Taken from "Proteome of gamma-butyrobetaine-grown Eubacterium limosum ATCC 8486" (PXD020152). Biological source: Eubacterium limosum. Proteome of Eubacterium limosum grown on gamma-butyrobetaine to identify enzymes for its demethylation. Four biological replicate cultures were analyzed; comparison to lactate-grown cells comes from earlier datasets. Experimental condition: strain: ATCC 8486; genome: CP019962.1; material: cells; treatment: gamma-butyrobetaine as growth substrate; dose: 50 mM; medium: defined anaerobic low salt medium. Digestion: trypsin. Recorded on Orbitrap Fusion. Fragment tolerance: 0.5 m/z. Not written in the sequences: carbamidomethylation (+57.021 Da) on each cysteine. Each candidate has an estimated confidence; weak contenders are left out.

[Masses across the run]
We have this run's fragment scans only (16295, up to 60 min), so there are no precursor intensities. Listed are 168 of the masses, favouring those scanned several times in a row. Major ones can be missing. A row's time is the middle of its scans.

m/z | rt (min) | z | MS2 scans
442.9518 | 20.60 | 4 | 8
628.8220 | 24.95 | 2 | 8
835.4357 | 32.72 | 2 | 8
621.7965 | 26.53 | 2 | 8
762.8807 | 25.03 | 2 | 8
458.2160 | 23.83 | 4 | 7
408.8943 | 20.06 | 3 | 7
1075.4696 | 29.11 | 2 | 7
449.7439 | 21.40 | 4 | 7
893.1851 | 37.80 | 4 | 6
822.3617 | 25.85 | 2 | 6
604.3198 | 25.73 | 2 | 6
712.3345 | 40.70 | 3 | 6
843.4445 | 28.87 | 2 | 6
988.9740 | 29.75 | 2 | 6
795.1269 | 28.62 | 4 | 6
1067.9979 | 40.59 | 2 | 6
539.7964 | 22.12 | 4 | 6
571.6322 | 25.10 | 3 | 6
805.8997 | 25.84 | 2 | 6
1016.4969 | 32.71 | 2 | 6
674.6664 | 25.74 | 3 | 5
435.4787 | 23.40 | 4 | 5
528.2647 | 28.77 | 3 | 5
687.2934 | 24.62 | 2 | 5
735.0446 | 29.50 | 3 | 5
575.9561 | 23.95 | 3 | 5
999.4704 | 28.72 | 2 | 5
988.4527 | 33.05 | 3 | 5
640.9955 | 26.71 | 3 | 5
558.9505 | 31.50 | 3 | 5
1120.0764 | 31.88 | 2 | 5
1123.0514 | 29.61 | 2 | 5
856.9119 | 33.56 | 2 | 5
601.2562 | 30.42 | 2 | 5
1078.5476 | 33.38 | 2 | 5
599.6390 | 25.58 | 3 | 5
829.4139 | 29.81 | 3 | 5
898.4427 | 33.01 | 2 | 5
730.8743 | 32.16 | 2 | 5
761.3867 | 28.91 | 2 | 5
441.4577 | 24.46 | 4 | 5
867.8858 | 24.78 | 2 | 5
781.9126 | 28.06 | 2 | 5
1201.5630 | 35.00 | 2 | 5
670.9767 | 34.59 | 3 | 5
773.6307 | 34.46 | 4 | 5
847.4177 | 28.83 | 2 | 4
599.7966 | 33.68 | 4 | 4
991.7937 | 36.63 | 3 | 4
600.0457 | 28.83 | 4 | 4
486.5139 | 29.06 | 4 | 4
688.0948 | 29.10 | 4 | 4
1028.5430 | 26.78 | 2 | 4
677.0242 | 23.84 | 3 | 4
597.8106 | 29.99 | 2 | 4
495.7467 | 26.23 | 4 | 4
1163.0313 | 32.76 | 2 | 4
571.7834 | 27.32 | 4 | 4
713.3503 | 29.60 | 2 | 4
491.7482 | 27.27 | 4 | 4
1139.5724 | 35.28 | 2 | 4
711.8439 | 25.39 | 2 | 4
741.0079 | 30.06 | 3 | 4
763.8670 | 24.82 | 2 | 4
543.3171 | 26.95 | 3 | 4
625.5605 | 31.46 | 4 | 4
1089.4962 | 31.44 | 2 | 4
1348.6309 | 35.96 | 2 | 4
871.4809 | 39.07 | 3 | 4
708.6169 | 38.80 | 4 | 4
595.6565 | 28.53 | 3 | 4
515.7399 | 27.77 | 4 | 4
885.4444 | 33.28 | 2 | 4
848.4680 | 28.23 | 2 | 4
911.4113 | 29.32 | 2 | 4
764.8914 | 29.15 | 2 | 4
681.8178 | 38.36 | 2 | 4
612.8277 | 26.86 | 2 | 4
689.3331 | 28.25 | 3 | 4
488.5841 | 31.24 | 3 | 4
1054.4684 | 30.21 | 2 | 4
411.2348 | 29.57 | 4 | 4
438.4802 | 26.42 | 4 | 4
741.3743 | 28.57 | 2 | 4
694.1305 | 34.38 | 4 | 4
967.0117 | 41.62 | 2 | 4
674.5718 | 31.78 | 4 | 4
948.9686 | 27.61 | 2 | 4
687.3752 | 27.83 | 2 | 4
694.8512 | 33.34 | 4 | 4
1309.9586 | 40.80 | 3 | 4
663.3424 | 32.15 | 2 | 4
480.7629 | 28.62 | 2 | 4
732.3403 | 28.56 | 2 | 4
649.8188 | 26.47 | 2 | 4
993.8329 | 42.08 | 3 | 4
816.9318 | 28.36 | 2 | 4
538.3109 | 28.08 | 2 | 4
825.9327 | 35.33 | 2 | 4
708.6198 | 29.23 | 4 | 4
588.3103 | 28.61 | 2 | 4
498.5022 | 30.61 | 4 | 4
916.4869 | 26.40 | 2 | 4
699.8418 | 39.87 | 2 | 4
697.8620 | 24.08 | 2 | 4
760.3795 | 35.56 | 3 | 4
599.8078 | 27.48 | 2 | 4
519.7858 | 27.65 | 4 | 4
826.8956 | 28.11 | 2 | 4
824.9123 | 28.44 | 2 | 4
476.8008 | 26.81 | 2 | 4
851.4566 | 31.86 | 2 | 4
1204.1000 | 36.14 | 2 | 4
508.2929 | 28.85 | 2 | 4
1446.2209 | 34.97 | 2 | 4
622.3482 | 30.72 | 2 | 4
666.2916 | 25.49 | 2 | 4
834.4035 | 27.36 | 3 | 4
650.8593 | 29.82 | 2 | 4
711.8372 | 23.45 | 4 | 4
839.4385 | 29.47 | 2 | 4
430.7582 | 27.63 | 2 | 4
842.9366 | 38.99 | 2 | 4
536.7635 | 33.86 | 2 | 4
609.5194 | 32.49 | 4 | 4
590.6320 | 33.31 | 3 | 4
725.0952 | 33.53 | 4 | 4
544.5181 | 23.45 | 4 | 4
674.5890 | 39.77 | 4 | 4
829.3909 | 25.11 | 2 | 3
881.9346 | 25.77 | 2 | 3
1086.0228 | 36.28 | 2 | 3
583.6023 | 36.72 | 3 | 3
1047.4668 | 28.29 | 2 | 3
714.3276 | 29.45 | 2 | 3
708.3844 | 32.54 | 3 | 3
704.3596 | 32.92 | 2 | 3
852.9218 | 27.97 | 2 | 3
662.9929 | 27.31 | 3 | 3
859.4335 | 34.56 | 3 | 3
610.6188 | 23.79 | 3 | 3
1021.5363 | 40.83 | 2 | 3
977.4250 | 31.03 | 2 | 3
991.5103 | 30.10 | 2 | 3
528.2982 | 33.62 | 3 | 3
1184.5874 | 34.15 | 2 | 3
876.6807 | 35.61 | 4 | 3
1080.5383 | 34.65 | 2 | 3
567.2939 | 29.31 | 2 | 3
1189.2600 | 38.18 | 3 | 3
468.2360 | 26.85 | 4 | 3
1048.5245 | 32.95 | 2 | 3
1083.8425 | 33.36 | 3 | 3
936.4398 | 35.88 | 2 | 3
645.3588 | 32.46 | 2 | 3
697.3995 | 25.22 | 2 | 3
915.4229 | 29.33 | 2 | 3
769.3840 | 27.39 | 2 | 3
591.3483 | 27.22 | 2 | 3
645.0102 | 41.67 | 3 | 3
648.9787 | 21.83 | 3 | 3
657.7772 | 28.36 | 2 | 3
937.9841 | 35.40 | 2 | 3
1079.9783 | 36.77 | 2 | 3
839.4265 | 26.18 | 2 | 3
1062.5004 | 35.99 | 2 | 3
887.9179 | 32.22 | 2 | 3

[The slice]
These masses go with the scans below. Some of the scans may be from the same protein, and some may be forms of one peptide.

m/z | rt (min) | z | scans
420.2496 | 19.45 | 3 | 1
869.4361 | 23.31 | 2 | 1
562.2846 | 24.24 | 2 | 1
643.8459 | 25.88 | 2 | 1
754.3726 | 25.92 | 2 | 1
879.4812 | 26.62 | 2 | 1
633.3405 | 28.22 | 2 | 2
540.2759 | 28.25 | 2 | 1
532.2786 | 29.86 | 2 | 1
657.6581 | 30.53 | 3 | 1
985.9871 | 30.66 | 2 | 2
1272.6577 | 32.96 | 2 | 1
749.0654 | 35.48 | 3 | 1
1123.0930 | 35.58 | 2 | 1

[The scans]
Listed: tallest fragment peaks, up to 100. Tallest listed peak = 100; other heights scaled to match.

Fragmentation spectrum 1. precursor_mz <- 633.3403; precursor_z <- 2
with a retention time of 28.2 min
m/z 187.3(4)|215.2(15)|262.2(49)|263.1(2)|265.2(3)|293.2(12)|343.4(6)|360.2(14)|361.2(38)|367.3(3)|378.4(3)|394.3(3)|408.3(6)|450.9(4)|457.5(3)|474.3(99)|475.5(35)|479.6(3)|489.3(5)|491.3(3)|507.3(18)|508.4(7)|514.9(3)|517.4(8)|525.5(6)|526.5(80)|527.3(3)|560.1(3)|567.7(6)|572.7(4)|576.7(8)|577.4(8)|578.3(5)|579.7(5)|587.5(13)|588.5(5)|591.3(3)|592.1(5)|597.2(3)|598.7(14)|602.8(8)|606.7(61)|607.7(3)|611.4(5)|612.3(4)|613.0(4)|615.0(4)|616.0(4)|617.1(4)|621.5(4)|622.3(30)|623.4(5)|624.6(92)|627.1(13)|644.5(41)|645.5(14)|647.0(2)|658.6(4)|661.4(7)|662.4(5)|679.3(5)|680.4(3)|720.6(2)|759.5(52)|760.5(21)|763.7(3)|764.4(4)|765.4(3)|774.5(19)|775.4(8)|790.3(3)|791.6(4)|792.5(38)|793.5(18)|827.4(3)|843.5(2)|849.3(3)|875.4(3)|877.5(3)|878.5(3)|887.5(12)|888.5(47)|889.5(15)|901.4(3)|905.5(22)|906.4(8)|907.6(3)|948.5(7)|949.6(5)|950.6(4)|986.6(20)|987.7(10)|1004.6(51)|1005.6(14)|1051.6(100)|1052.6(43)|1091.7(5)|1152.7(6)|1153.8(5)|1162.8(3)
Call: LTYEDGILVSR
Match confidence: 0.99
Other contenders: none
From: G5 domain-containing protein (B2M23_18715, A0AAC9QXJ2)
Interpreted peaks:
- b2, 215.2
- y2, 262.2
- b3-18, 360.2
- y3, 361.2
- b3, 378.4
- y4, 474.3
- y4+i, 475.5
- b4-18, 489.3
- b4, 507.3
- b4+i, 508.4
- y9^2, 526.5
- y5, 587.5
- y5+i, 588.5
- b5, 622.3
- b5+i, 623.4
- precursor-18^2, 624.6
- y6, 644.5
- y6+i, 645.5
- b6, 679.3
- b6+i, 680.4
- y7, 759.5
- y7+i, 760.5
- a7, 764.4
- b7-18, 774.5
- b7-18+i, 775.4
- b7, 792.5
- b7+i, 793.5
- a8, 877.5
- b8-18, 887.5
- y8, 888.5
- y8+i, 889.5
- b8, 905.5
- b8+i, 906.4
- b9-18, 986.6
- b9-18+i, 987.7
- b9, 1004.6
- b9+i, 1005.6
- y9, 1051.6
- y9+i, 1052.6
- b10, 1091.7
- y10, 1152.7
- y10+i, 1153.8

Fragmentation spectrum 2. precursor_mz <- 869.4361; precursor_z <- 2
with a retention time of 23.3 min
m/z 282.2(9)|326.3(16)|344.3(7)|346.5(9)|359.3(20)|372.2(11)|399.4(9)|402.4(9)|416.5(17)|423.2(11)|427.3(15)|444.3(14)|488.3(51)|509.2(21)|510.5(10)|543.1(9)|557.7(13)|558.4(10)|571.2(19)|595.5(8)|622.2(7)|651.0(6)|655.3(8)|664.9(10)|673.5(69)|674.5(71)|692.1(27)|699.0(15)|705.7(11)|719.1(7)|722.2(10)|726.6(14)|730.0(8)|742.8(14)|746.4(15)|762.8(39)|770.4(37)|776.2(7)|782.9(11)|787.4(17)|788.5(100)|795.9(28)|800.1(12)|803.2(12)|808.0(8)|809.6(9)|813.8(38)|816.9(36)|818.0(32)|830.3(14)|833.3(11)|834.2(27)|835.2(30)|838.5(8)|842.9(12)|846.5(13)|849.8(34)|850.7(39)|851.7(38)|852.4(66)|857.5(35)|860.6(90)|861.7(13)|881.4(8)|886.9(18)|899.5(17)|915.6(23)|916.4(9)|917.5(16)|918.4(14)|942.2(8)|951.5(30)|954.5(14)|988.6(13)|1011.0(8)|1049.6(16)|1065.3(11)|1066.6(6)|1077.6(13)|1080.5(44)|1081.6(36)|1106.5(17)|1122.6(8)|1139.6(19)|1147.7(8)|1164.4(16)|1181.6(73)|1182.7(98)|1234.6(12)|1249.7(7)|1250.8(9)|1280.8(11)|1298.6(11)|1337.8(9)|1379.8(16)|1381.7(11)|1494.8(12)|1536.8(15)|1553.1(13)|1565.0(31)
Call: ITENVTYEN[Deamidated]GKEIAR
Match confidence: 0.90
Other contenders: none
From: G5 domain-containing protein (B2M23_18715, A0AAC9QXJ2)
Interpreted peaks:
- b3, 344.3
- y3, 359.3
- y4, 488.3
- y6-18, 655.3
- y6, 673.5
- y13^2, 762.8
- y7, 788.5
- precursor-18^2, 860.6
- y8-18, 899.5
- y8, 917.5
- y9, 1080.5
- y9+i, 1081.6
- b10, 1122.6
- y10, 1181.6
- y11, 1280.8
- b12, 1379.8

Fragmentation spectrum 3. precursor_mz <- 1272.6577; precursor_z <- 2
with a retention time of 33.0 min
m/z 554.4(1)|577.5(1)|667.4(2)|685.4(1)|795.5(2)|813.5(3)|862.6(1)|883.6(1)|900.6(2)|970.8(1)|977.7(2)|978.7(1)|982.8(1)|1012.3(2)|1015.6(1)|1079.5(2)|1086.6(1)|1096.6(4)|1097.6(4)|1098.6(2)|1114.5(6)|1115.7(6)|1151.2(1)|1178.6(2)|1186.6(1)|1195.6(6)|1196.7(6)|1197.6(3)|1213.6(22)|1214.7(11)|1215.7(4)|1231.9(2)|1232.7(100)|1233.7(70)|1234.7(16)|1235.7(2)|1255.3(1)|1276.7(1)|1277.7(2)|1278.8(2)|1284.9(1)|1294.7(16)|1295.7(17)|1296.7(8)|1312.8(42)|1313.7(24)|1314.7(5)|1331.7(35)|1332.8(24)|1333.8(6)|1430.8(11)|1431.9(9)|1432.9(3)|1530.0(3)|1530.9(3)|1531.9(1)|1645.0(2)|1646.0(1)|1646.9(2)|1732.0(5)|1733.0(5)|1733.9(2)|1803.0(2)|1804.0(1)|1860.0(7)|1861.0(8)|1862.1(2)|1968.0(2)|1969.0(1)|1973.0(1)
Call: DQNITLGASDVVVPSADTALTTEVK
Match confidence: 0.99
Other contenders: none
From: G5 domain-containing protein (B2M23_18715, A0AAC9QXJ2)
Interpreted peaks:
- b8, 813.5
- y8, 862.6
- b9, 900.6
- b11-18, 1096.6
- b11, 1114.5
- b12-18, 1195.6
- b12-17, 1196.7
- b12-17+i, 1197.6
- b12, 1213.6
- y12, 1232.7
- y12+i, 1233.7
- b13-18, 1294.7
- b13-17, 1295.7
- b13-17+i, 1296.7
- b13, 1312.8
- y13, 1331.7
- y13+i, 1332.8
- y14, 1430.8
- y14+i, 1431.9
- y15, 1530.0
- y15+i, 1530.9
- y16, 1645.0
- y16+i, 1646.0
- y17, 1732.0
- y17+i, 1733.0
- y19, 1860.0
- y19+i, 1861.0
- b20, 1968.0
- b20+i, 1969.0

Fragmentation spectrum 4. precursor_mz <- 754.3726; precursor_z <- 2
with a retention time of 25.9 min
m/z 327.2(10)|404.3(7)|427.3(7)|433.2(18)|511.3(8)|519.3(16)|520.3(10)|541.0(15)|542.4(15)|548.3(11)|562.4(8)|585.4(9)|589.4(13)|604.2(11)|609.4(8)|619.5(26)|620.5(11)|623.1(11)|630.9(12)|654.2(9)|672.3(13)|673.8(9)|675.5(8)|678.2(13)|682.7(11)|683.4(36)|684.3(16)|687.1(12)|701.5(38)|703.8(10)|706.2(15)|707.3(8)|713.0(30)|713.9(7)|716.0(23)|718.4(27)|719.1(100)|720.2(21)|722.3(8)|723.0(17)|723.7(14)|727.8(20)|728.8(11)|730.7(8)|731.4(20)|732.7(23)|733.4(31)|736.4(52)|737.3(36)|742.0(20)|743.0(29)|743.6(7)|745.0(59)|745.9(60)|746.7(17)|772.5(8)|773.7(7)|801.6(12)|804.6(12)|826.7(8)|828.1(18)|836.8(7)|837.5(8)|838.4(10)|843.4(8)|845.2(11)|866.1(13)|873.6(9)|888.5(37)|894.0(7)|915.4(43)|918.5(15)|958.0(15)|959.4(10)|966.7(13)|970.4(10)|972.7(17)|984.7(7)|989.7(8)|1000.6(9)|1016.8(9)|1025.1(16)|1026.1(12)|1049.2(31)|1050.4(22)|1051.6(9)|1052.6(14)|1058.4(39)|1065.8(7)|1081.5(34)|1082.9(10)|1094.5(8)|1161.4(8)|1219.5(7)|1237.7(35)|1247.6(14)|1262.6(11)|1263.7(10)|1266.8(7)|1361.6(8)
Call: AAVNAYNALTDEQK
Match confidence: 0.99
Other contenders: none
From: Gram-positive cocci surface proteins LPxTG domain-containing protein (B2M23_16300, A0AAC9QWD2)
Interpreted peaks:
- y3, 404.3
- b5, 427.3
- y4, 519.3
- a6, 562.4
- y12^2, 683.4
- y13^2, 719.1
- y6, 733.4
- precursor-18^2, 745.9
- b9, 888.5
- y8, 918.5
- b10, 989.7
- y9, 1081.5
- y11, 1266.8
- b13, 1361.6

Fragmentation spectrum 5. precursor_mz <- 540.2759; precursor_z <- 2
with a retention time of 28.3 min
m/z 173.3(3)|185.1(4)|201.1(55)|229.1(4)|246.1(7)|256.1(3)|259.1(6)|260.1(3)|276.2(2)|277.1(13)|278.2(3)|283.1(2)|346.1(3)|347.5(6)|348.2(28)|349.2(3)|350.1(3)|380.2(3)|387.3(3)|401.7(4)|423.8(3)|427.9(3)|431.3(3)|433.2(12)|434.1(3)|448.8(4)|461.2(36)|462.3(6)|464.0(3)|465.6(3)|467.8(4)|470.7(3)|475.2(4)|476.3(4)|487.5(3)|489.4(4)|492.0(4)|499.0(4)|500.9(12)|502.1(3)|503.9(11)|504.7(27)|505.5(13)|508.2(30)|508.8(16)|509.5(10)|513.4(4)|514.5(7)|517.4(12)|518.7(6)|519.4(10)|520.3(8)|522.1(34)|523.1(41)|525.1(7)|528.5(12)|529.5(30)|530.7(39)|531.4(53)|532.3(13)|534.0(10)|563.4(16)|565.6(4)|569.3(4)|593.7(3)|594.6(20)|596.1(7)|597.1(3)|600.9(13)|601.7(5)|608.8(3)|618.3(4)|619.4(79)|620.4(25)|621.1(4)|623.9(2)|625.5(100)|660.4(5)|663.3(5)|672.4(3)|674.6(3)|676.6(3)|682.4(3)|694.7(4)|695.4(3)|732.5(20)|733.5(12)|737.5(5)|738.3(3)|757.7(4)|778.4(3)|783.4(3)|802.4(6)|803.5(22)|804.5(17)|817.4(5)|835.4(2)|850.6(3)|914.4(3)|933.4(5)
Call: M[Oxidation]EAIPFEVK
Match confidence: 0.99
Other contenders: none
From: G5 domain-containing protein (B2M23_18715, A0AAC9QXJ2)
Interpreted peaks:
- y2, 246.1
- b2-18, 259.1
- b2, 277.1
- b3, 348.2
- b4, 461.2
- b4+i, 462.3
- precursor-18^2, 531.4
- y5, 619.4
- y5+i, 620.4
- y6, 732.5
- y6+i, 733.5
- y7, 803.5
- b8, 933.4

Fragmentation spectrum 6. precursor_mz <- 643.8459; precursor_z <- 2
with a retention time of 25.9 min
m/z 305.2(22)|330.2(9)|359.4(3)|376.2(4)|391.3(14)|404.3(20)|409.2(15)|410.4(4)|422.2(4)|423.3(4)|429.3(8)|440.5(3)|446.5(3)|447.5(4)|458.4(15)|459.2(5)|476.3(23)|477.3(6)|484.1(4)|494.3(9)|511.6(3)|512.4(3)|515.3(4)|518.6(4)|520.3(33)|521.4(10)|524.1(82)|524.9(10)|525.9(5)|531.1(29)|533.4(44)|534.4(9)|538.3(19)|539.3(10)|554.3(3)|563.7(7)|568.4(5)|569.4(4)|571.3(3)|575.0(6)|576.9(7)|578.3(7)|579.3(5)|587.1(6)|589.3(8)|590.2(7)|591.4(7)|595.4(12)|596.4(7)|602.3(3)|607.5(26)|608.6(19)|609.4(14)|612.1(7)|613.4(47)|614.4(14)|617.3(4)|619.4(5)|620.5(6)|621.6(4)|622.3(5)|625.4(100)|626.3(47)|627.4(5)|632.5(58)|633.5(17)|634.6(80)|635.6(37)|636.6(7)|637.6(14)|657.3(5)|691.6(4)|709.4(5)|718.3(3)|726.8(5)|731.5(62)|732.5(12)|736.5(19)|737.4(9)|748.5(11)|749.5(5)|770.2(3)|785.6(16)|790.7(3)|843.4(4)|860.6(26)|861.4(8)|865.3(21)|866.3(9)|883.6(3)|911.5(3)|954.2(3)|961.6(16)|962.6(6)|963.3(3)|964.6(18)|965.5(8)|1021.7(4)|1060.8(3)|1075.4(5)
Call: EPVTEVVEVGTK
Match confidence: 0.99
Other contenders: none
From: G5 domain-containing protein (B2M23_18715, A0AAC9QXJ2)
Interpreted peaks:
- y3, 305.2
- y4, 404.3
- b4-18, 409.2
- y5-18, 515.3
- y10^2, 531.1
- y5, 533.4
- y5+i, 534.4
- b5-18, 538.3
- y6, 632.5
- y6+i, 633.5
- precursor-18^2, 634.6
- y7, 731.5
- y7+i, 732.5
- b7-18, 736.5
- b7-18+i, 737.4
- y8, 860.6
- y8+i, 861.4
- b8, 883.6
- y9, 961.6
- y9+i, 962.6
- b9-18, 964.6
- b9-18+i, 965.5

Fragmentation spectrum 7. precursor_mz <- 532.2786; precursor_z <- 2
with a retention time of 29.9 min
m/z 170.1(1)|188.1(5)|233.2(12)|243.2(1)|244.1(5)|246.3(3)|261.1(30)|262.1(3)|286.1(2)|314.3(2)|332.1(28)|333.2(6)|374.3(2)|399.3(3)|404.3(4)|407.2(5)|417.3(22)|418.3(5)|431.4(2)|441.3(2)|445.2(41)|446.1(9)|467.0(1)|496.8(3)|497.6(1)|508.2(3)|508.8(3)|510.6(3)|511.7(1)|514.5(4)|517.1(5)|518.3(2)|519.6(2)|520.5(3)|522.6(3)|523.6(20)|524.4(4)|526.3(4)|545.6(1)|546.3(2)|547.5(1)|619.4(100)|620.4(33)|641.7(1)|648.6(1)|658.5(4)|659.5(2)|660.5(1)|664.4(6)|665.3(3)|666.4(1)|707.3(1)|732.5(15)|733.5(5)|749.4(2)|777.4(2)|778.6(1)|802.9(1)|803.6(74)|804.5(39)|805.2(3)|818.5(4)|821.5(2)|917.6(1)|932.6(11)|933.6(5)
Against scan 5, the neutral mass is about 15.99 Da lighter. The peaks in common include that scan's y2, y5, y6 and y7. Moved by the same mass: scan 5's b2 to 261.1, b3 to 332.1, b4 to 445.2.
Call: MEAIPFEVK
Match confidence: 0.99
Other contenders: none
From: G5 domain-containing protein (B2M23_18715, A0AAC9QXJ2)
Interpreted peaks:
- a2, 233.2
- y2, 246.3
- b2, 261.1
- b3-18, 314.3
- b3, 332.1
- a4, 417.3
- b4, 445.2
- b4+i, 446.1
- precursor-18^2, 523.6
- y5, 619.4
- y5+i, 620.4
- y6, 732.5
- y6+i, 733.5
- y7, 803.6
- y7+i, 804.5
- b7, 818.5
- y8, 932.6
- y8+i, 933.6

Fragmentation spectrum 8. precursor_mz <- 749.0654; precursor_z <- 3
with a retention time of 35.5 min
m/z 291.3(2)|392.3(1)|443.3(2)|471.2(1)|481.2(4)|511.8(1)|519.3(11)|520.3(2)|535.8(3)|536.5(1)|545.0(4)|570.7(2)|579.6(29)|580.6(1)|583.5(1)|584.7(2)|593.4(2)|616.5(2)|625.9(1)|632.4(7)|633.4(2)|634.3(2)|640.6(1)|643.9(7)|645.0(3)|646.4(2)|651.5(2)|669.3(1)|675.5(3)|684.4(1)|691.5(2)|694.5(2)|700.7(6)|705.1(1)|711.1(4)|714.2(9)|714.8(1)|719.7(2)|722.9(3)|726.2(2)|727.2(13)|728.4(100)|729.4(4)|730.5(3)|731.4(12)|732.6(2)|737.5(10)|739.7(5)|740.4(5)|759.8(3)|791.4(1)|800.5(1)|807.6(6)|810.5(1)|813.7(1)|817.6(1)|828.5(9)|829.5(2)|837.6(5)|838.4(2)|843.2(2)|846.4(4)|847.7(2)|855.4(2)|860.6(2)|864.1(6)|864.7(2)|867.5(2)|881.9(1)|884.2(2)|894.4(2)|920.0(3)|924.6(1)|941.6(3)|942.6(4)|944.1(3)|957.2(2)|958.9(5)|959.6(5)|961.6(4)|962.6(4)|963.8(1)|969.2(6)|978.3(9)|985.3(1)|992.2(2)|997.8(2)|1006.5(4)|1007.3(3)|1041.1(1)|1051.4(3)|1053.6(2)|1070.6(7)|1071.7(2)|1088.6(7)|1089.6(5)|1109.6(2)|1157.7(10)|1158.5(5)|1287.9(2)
Call: ETVSTQTVLEPVTEVIEVGSK
Match confidence: 0.99
Other contenders: none
From: G5 domain-containing protein (B2M23_18715, A0AAC9QXJ2)
Interpreted peaks:
- y3, 291.3
- y5, 519.3
- y5+i, 520.3
- b10-18^2, 535.8
- b10^2, 545.0
- y11^2, 579.6
- y6, 632.4
- y6+i, 633.4
- y12^2, 643.9
- y13^2, 700.7
- y7, 731.4
- y7+i, 732.6
- b15^2, 807.6
- b8-18, 828.5
- b8-18+i, 829.5
- b8, 846.4
- b16^2, 864.1
- b9-18, 941.6
- b9-17, 942.6
- b9, 959.6
- y9, 961.6
- b18^2, 978.3
- b19^2, 1006.5
- b10-18, 1070.6
- b10-18+i, 1071.7
- b10, 1088.6
- b10+i, 1089.6
- y11, 1157.7
- y11+i, 1158.5

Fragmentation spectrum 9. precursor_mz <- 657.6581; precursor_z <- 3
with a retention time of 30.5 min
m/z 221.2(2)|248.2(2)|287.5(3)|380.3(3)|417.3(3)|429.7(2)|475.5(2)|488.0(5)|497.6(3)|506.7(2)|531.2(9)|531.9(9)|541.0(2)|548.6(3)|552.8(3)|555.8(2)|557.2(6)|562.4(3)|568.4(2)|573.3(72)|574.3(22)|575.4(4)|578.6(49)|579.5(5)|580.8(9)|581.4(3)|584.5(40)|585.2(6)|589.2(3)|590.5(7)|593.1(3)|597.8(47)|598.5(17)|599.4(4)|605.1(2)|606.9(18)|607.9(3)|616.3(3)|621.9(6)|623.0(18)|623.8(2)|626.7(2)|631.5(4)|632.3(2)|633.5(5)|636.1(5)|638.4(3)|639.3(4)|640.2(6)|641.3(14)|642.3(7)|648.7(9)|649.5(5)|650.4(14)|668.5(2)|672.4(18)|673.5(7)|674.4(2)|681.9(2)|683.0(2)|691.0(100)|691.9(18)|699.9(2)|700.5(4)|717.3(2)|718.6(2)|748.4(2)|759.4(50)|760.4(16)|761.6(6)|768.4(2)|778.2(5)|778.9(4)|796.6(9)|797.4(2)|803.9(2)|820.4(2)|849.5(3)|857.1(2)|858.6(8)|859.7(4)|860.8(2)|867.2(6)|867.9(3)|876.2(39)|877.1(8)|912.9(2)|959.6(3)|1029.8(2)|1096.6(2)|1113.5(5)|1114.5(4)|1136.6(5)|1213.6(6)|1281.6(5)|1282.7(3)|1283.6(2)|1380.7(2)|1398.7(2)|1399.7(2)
Call: GYPVDTSEYTVSVPLDTK
Match confidence: 0.99
Other contenders: none
From: G5 domain-containing protein (B2M23_18715, A0AAC9QXJ2)
Interpreted peaks:
- b2, 221.2
- y2, 248.2
- b4, 417.3
- y5, 573.3
- y5+i, 574.3
- b11-18^2, 597.8
- b11^2, 606.9
- b12-18^2, 641.3
- b12^2, 650.4
- y6, 672.4
- y6+i, 673.5
- b13-18^2, 691.0
- b13^2, 699.9
- y7, 759.4
- y7+i, 760.4
- b8, 849.5
- y16^2, 876.2
- b17^2, 912.9
- y9, 959.6
- b10, 1113.5
- b10+i, 1114.5
- b12-18, 1281.6
- b12-18+i, 1282.7
- b13, 1398.7
- b13+i, 1399.7

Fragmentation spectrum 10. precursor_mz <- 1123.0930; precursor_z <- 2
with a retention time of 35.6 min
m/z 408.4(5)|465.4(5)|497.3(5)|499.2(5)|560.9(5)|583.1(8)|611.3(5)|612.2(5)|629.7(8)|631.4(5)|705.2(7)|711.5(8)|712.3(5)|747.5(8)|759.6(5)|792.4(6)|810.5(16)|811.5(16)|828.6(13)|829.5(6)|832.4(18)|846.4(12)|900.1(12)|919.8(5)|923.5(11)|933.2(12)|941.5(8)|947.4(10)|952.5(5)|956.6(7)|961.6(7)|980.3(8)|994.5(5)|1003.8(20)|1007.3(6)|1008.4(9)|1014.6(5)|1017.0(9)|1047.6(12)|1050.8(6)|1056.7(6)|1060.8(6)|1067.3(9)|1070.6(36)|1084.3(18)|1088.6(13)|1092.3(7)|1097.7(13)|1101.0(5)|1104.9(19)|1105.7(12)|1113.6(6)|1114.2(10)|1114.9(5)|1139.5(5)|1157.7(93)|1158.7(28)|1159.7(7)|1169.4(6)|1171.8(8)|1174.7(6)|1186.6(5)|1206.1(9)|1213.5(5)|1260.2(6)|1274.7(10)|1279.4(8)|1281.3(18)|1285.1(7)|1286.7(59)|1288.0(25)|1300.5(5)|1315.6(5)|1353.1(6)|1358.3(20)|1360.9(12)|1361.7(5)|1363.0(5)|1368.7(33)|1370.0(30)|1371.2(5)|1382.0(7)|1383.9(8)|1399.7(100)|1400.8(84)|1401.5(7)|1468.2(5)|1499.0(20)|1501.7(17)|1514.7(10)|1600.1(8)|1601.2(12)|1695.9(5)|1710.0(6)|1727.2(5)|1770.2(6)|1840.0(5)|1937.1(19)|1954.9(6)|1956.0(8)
The same neutral mass as scan 8, at another charge and at about the same time. Recurring here: scan 8's b8, b10, y9 and y11.
Call: ETVSTQTVLEPVTEVIEVGSK
Match confidence: 0.99
Other contenders: none
From: G5 domain-containing protein (B2M23_18715, A0AAC9QXJ2)
Interpreted peaks:
- b7, 747.5
- b8, 846.4
- b9-18, 941.5
- y9, 961.6
- y19^2, 1008.4
- b10-18, 1070.6
- b10, 1088.6
- precursor-18^2, 1114.2
- y11, 1157.7
- y11+i, 1158.7
- y12, 1286.7
- b13-17, 1368.7
- y13, 1399.7
- y13+i, 1400.8
- y14, 1499.0
- b14, 1514.7
- b18-18, 1937.1

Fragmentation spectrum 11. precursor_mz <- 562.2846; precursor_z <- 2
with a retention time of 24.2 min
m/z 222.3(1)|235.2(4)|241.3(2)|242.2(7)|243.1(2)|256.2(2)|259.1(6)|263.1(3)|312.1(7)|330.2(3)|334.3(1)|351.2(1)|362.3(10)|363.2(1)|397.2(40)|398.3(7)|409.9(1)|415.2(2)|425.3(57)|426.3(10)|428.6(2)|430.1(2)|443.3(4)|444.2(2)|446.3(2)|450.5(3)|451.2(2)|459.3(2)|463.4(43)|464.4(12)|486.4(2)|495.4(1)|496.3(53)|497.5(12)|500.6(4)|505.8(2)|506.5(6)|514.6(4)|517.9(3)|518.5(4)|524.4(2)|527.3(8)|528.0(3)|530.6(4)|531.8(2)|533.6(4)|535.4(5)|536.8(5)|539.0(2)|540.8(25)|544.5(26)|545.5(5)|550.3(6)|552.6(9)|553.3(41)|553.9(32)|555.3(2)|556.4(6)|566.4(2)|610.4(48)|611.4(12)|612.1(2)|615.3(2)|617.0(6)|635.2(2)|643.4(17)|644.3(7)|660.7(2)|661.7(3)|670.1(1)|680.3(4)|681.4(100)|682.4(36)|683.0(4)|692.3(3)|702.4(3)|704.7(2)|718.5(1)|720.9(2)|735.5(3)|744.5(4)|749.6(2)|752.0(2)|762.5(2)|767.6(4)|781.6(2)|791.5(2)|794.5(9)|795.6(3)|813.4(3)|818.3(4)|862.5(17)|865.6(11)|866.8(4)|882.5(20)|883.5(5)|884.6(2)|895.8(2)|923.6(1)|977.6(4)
Call: EEAIAFTSQK
Match confidence: 0.99
Other contenders: none
From: G5 domain-containing protein (B2M23_18715, A0AAC9QXJ2)
Interpreted peaks:
- b2, 259.1
- b3, 330.2
- y3, 362.3
- y3+i, 363.2
- b4-18, 425.3
- b4-18+i, 426.3
- b4, 443.3
- y4-17, 446.3
- y4, 463.4
- y4+i, 464.4
- b5-18, 496.3
- precursor-18^2, 553.3
- y5, 610.4
- y5+i, 611.4
- b6-18, 643.4
- b6-18+i, 644.3
- y6, 681.4
- y6+i, 682.4
- b7-18, 744.5
- b7, 762.5
- y7, 794.5
- y7+i, 795.6
- y8, 865.6
- y8+i, 866.8

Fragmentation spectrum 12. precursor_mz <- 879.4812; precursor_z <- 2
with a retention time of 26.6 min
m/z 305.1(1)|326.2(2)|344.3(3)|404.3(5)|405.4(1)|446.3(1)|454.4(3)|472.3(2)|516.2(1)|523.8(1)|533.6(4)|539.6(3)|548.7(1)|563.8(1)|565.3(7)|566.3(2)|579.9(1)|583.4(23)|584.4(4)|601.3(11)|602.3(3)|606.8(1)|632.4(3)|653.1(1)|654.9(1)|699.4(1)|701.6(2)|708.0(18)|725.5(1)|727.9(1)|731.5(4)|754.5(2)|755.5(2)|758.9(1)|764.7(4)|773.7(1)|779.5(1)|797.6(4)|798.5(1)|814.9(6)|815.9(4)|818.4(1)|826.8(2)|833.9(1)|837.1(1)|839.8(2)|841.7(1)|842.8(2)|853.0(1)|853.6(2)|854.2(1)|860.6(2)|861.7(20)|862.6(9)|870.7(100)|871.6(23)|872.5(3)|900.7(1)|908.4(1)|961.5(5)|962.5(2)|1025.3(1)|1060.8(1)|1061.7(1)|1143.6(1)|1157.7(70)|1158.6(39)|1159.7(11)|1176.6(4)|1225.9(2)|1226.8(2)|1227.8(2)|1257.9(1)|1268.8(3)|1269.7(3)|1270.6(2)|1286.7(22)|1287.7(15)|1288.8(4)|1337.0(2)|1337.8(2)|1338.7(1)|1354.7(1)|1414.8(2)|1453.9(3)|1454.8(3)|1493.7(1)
Compared with scan 6, this peptide measures about 471.27 Da heavier. Recurring here: that scan's y4, y6, y7, y8 and y9.
Call: ETIKEPVTEVVEVGTK
Match confidence: 0.99
Other contenders: none
From: G5 domain-containing protein (B2M23_18715, A0AAC9QXJ2)
Interpreted peaks:
- b3-18, 326.2
- b3, 344.3
- y4, 404.3
- y4+i, 405.4
- b4-18, 454.4
- b5-18, 583.4
- b5, 601.3
- b5+i, 602.3
- y6, 632.4
- y13^2, 708.0
- y7, 731.5
- y14^2, 764.7
- b7, 797.6
- b7+i, 798.5
- y15^2, 814.9
- y8, 860.6
- precursor-18^2, 870.7
- y9, 961.5
- y9+i, 962.5
- y11, 1157.7
- y11+i, 1158.6
- y12-18, 1268.8
- y12-17, 1269.7
- y12-17+i, 1270.6
- y12, 1286.7
- y12+i, 1287.7
- b13, 1453.9

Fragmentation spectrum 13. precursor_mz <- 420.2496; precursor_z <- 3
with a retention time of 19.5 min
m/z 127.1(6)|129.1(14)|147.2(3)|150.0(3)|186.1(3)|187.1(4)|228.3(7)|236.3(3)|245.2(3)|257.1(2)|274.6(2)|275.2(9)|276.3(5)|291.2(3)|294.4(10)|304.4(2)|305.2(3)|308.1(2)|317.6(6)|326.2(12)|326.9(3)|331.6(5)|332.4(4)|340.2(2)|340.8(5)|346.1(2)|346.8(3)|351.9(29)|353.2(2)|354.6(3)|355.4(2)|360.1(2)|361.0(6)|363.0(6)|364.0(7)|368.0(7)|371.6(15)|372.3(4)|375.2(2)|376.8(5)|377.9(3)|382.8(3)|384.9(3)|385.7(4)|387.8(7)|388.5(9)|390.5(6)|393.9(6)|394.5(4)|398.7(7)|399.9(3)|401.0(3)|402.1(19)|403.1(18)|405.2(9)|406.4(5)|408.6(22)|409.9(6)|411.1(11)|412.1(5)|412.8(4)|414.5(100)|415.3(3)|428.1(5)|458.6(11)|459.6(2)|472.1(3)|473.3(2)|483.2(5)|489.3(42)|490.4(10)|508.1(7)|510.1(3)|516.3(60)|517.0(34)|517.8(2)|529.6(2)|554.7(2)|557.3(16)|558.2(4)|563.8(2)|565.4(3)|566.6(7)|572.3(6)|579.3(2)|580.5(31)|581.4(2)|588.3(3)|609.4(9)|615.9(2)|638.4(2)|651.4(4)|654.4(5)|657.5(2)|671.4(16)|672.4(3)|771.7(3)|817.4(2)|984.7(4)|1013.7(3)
Call: VKDVDNVTIKK
Match confidence: 0.99
Other contenders: none
From: G5 domain-containing protein (B2M23_18715, A0AAC9QXJ2)
Interpreted peaks:
- y1-18, 129.1
- y1, 147.2
- b2, 228.3
- y2, 275.2
- b3-17, 326.2
- y6^2, 351.9
- b10^3, 371.6
- y3, 388.5
- precursor-18^3, 414.5
- y8^2, 458.6
- y4, 489.3
- y4+i, 490.4
- y9^2, 516.3
- b5, 557.3
- b5+i, 558.2
- y10^2, 580.5
- y5, 588.3
- b6, 671.4
- b6+i, 672.4
- b9, 984.7

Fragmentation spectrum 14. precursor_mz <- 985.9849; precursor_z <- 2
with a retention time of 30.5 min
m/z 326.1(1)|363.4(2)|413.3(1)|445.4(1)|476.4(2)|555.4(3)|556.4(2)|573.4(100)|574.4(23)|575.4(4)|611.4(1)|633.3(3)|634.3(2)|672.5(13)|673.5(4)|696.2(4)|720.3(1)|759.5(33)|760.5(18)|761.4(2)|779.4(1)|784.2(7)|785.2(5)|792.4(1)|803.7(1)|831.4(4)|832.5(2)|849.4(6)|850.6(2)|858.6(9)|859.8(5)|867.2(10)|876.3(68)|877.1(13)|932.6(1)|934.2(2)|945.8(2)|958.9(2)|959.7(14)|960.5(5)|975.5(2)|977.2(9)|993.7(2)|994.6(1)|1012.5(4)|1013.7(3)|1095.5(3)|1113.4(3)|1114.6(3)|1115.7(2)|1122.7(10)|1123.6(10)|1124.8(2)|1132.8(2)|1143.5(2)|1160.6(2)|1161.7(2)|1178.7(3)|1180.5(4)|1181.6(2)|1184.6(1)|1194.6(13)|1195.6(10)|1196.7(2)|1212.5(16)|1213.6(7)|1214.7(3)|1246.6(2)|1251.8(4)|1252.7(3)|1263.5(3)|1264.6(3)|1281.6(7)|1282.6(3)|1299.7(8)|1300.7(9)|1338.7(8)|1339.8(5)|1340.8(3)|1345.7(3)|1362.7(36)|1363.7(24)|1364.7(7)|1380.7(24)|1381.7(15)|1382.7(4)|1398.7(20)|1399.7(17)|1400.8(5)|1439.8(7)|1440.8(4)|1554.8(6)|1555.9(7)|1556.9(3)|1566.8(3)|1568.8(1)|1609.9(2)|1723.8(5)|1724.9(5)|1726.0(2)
Same neutral mass as scan 9, at another charge and at about the same time. Shared peaks include that scan's b8, b10, b13, y5, y6, y7, y9 and y16^2.
Call: GYPVDTSEYTVSVPLDTK
Match confidence: 0.99
Other contenders: none
From: G5 domain-containing protein (B2M23_18715, A0AAC9QXJ2)
Interpreted peaks:
- y5-18, 555.4
- y5, 573.4
- y5+i, 574.4
- b6, 633.3
- b6+i, 634.3
- y6, 672.5
- y6+i, 673.5
- y7, 759.5
- y7+i, 760.5
- b8-18, 831.4
- b8-18+i, 832.5
- b8, 849.4
- b8+i, 850.6
- y8, 858.6
- y8+i, 859.8
- y16-18^2, 867.2
- y16^2, 876.3
- y9, 959.7
- y9+i, 960.5
- precursor-18^2, 977.2
- b9, 1012.5
- b9+i, 1013.7
- b10-18, 1095.5
- b10, 1113.4
- y10, 1122.7
- b11-18, 1194.6
- b11-18+i, 1195.6
- b11, 1212.5
- b11+i, 1213.6
- y11, 1251.8
- y11+i, 1252.7
- b12-18, 1281.6
- b12-18+i, 1282.6
- b12, 1299.7
- y12, 1338.7
- y12+i, 1339.8
- b13-18, 1380.7
- b13-18+i, 1381.7
- b13, 1398.7
- b13+i, 1399.7
- y13, 1439.8
- y13+i, 1440.8
- y14, 1554.8
- y14+i, 1555.9
- b16, 1723.8
- b16+i, 1724.9

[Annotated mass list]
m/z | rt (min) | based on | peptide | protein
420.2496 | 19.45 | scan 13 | VKDVDNVTIKK | G5 domain-containing protein (A0AAC9QXJ2)
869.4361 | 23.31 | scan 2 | ITENVTYEN[Deamidated]GKEIAR | G5 domain-containing protein (A0AAC9QXJ2)
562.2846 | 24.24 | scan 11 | EEAIAFTSQK | G5 domain-containing protein (A0AAC9QXJ2)
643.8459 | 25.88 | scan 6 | EPVTEVVEVGTK | G5 domain-containing protein (A0AAC9QXJ2)
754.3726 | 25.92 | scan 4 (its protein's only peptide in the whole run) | AAVNAYNALTDEQK | Gram-positive cocci surface proteins LPxTG domain-containing protein (A0AAC9QWD2) (rests on one peptide)
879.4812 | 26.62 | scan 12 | ETIKEPVTEVVEVGTK | G5 domain-containing protein (A0AAC9QXJ2)
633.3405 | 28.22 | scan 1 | LTYEDGILVSR | G5 domain-containing protein (A0AAC9QXJ2)
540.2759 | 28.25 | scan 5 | M[Oxidation]EAIPFEVK | G5 domain-containing protein (A0AAC9QXJ2)
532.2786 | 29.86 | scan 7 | MEAIPFEVK | G5 domain-containing protein (A0AAC9QXJ2)
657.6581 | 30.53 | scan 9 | GYPVDTSEYTVSVPLDTK | G5 domain-containing protein (A0AAC9QXJ2)
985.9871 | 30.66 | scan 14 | GYPVDTSEYTVSVPLDTK | G5 domain-containing protein (A0AAC9QXJ2)
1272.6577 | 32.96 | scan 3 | DQNITLGASDVVVPSADTALTTEVK | G5 domain-containing protein (A0AAC9QXJ2)
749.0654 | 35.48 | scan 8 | ETVSTQTVLEPVTEVIEVGSK | G5 domain-containing protein (A0AAC9QXJ2)
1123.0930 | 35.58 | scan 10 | ETVSTQTVLEPVTEVIEVGSK | G5 domain-containing protein (A0AAC9QXJ2)

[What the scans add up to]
- Scans 1, 2, 3, 5, 6, 7, 8, 9, 10, 11, 12, 13 and 14: 10 peptides of G5 domain-containing protein (B2M23_18715, A0AAC9QXJ2). These scans cover residues 71-99, 127-151, 166-174, 203-234, 245-254, 278-292 and 298-313 of its 465 residues.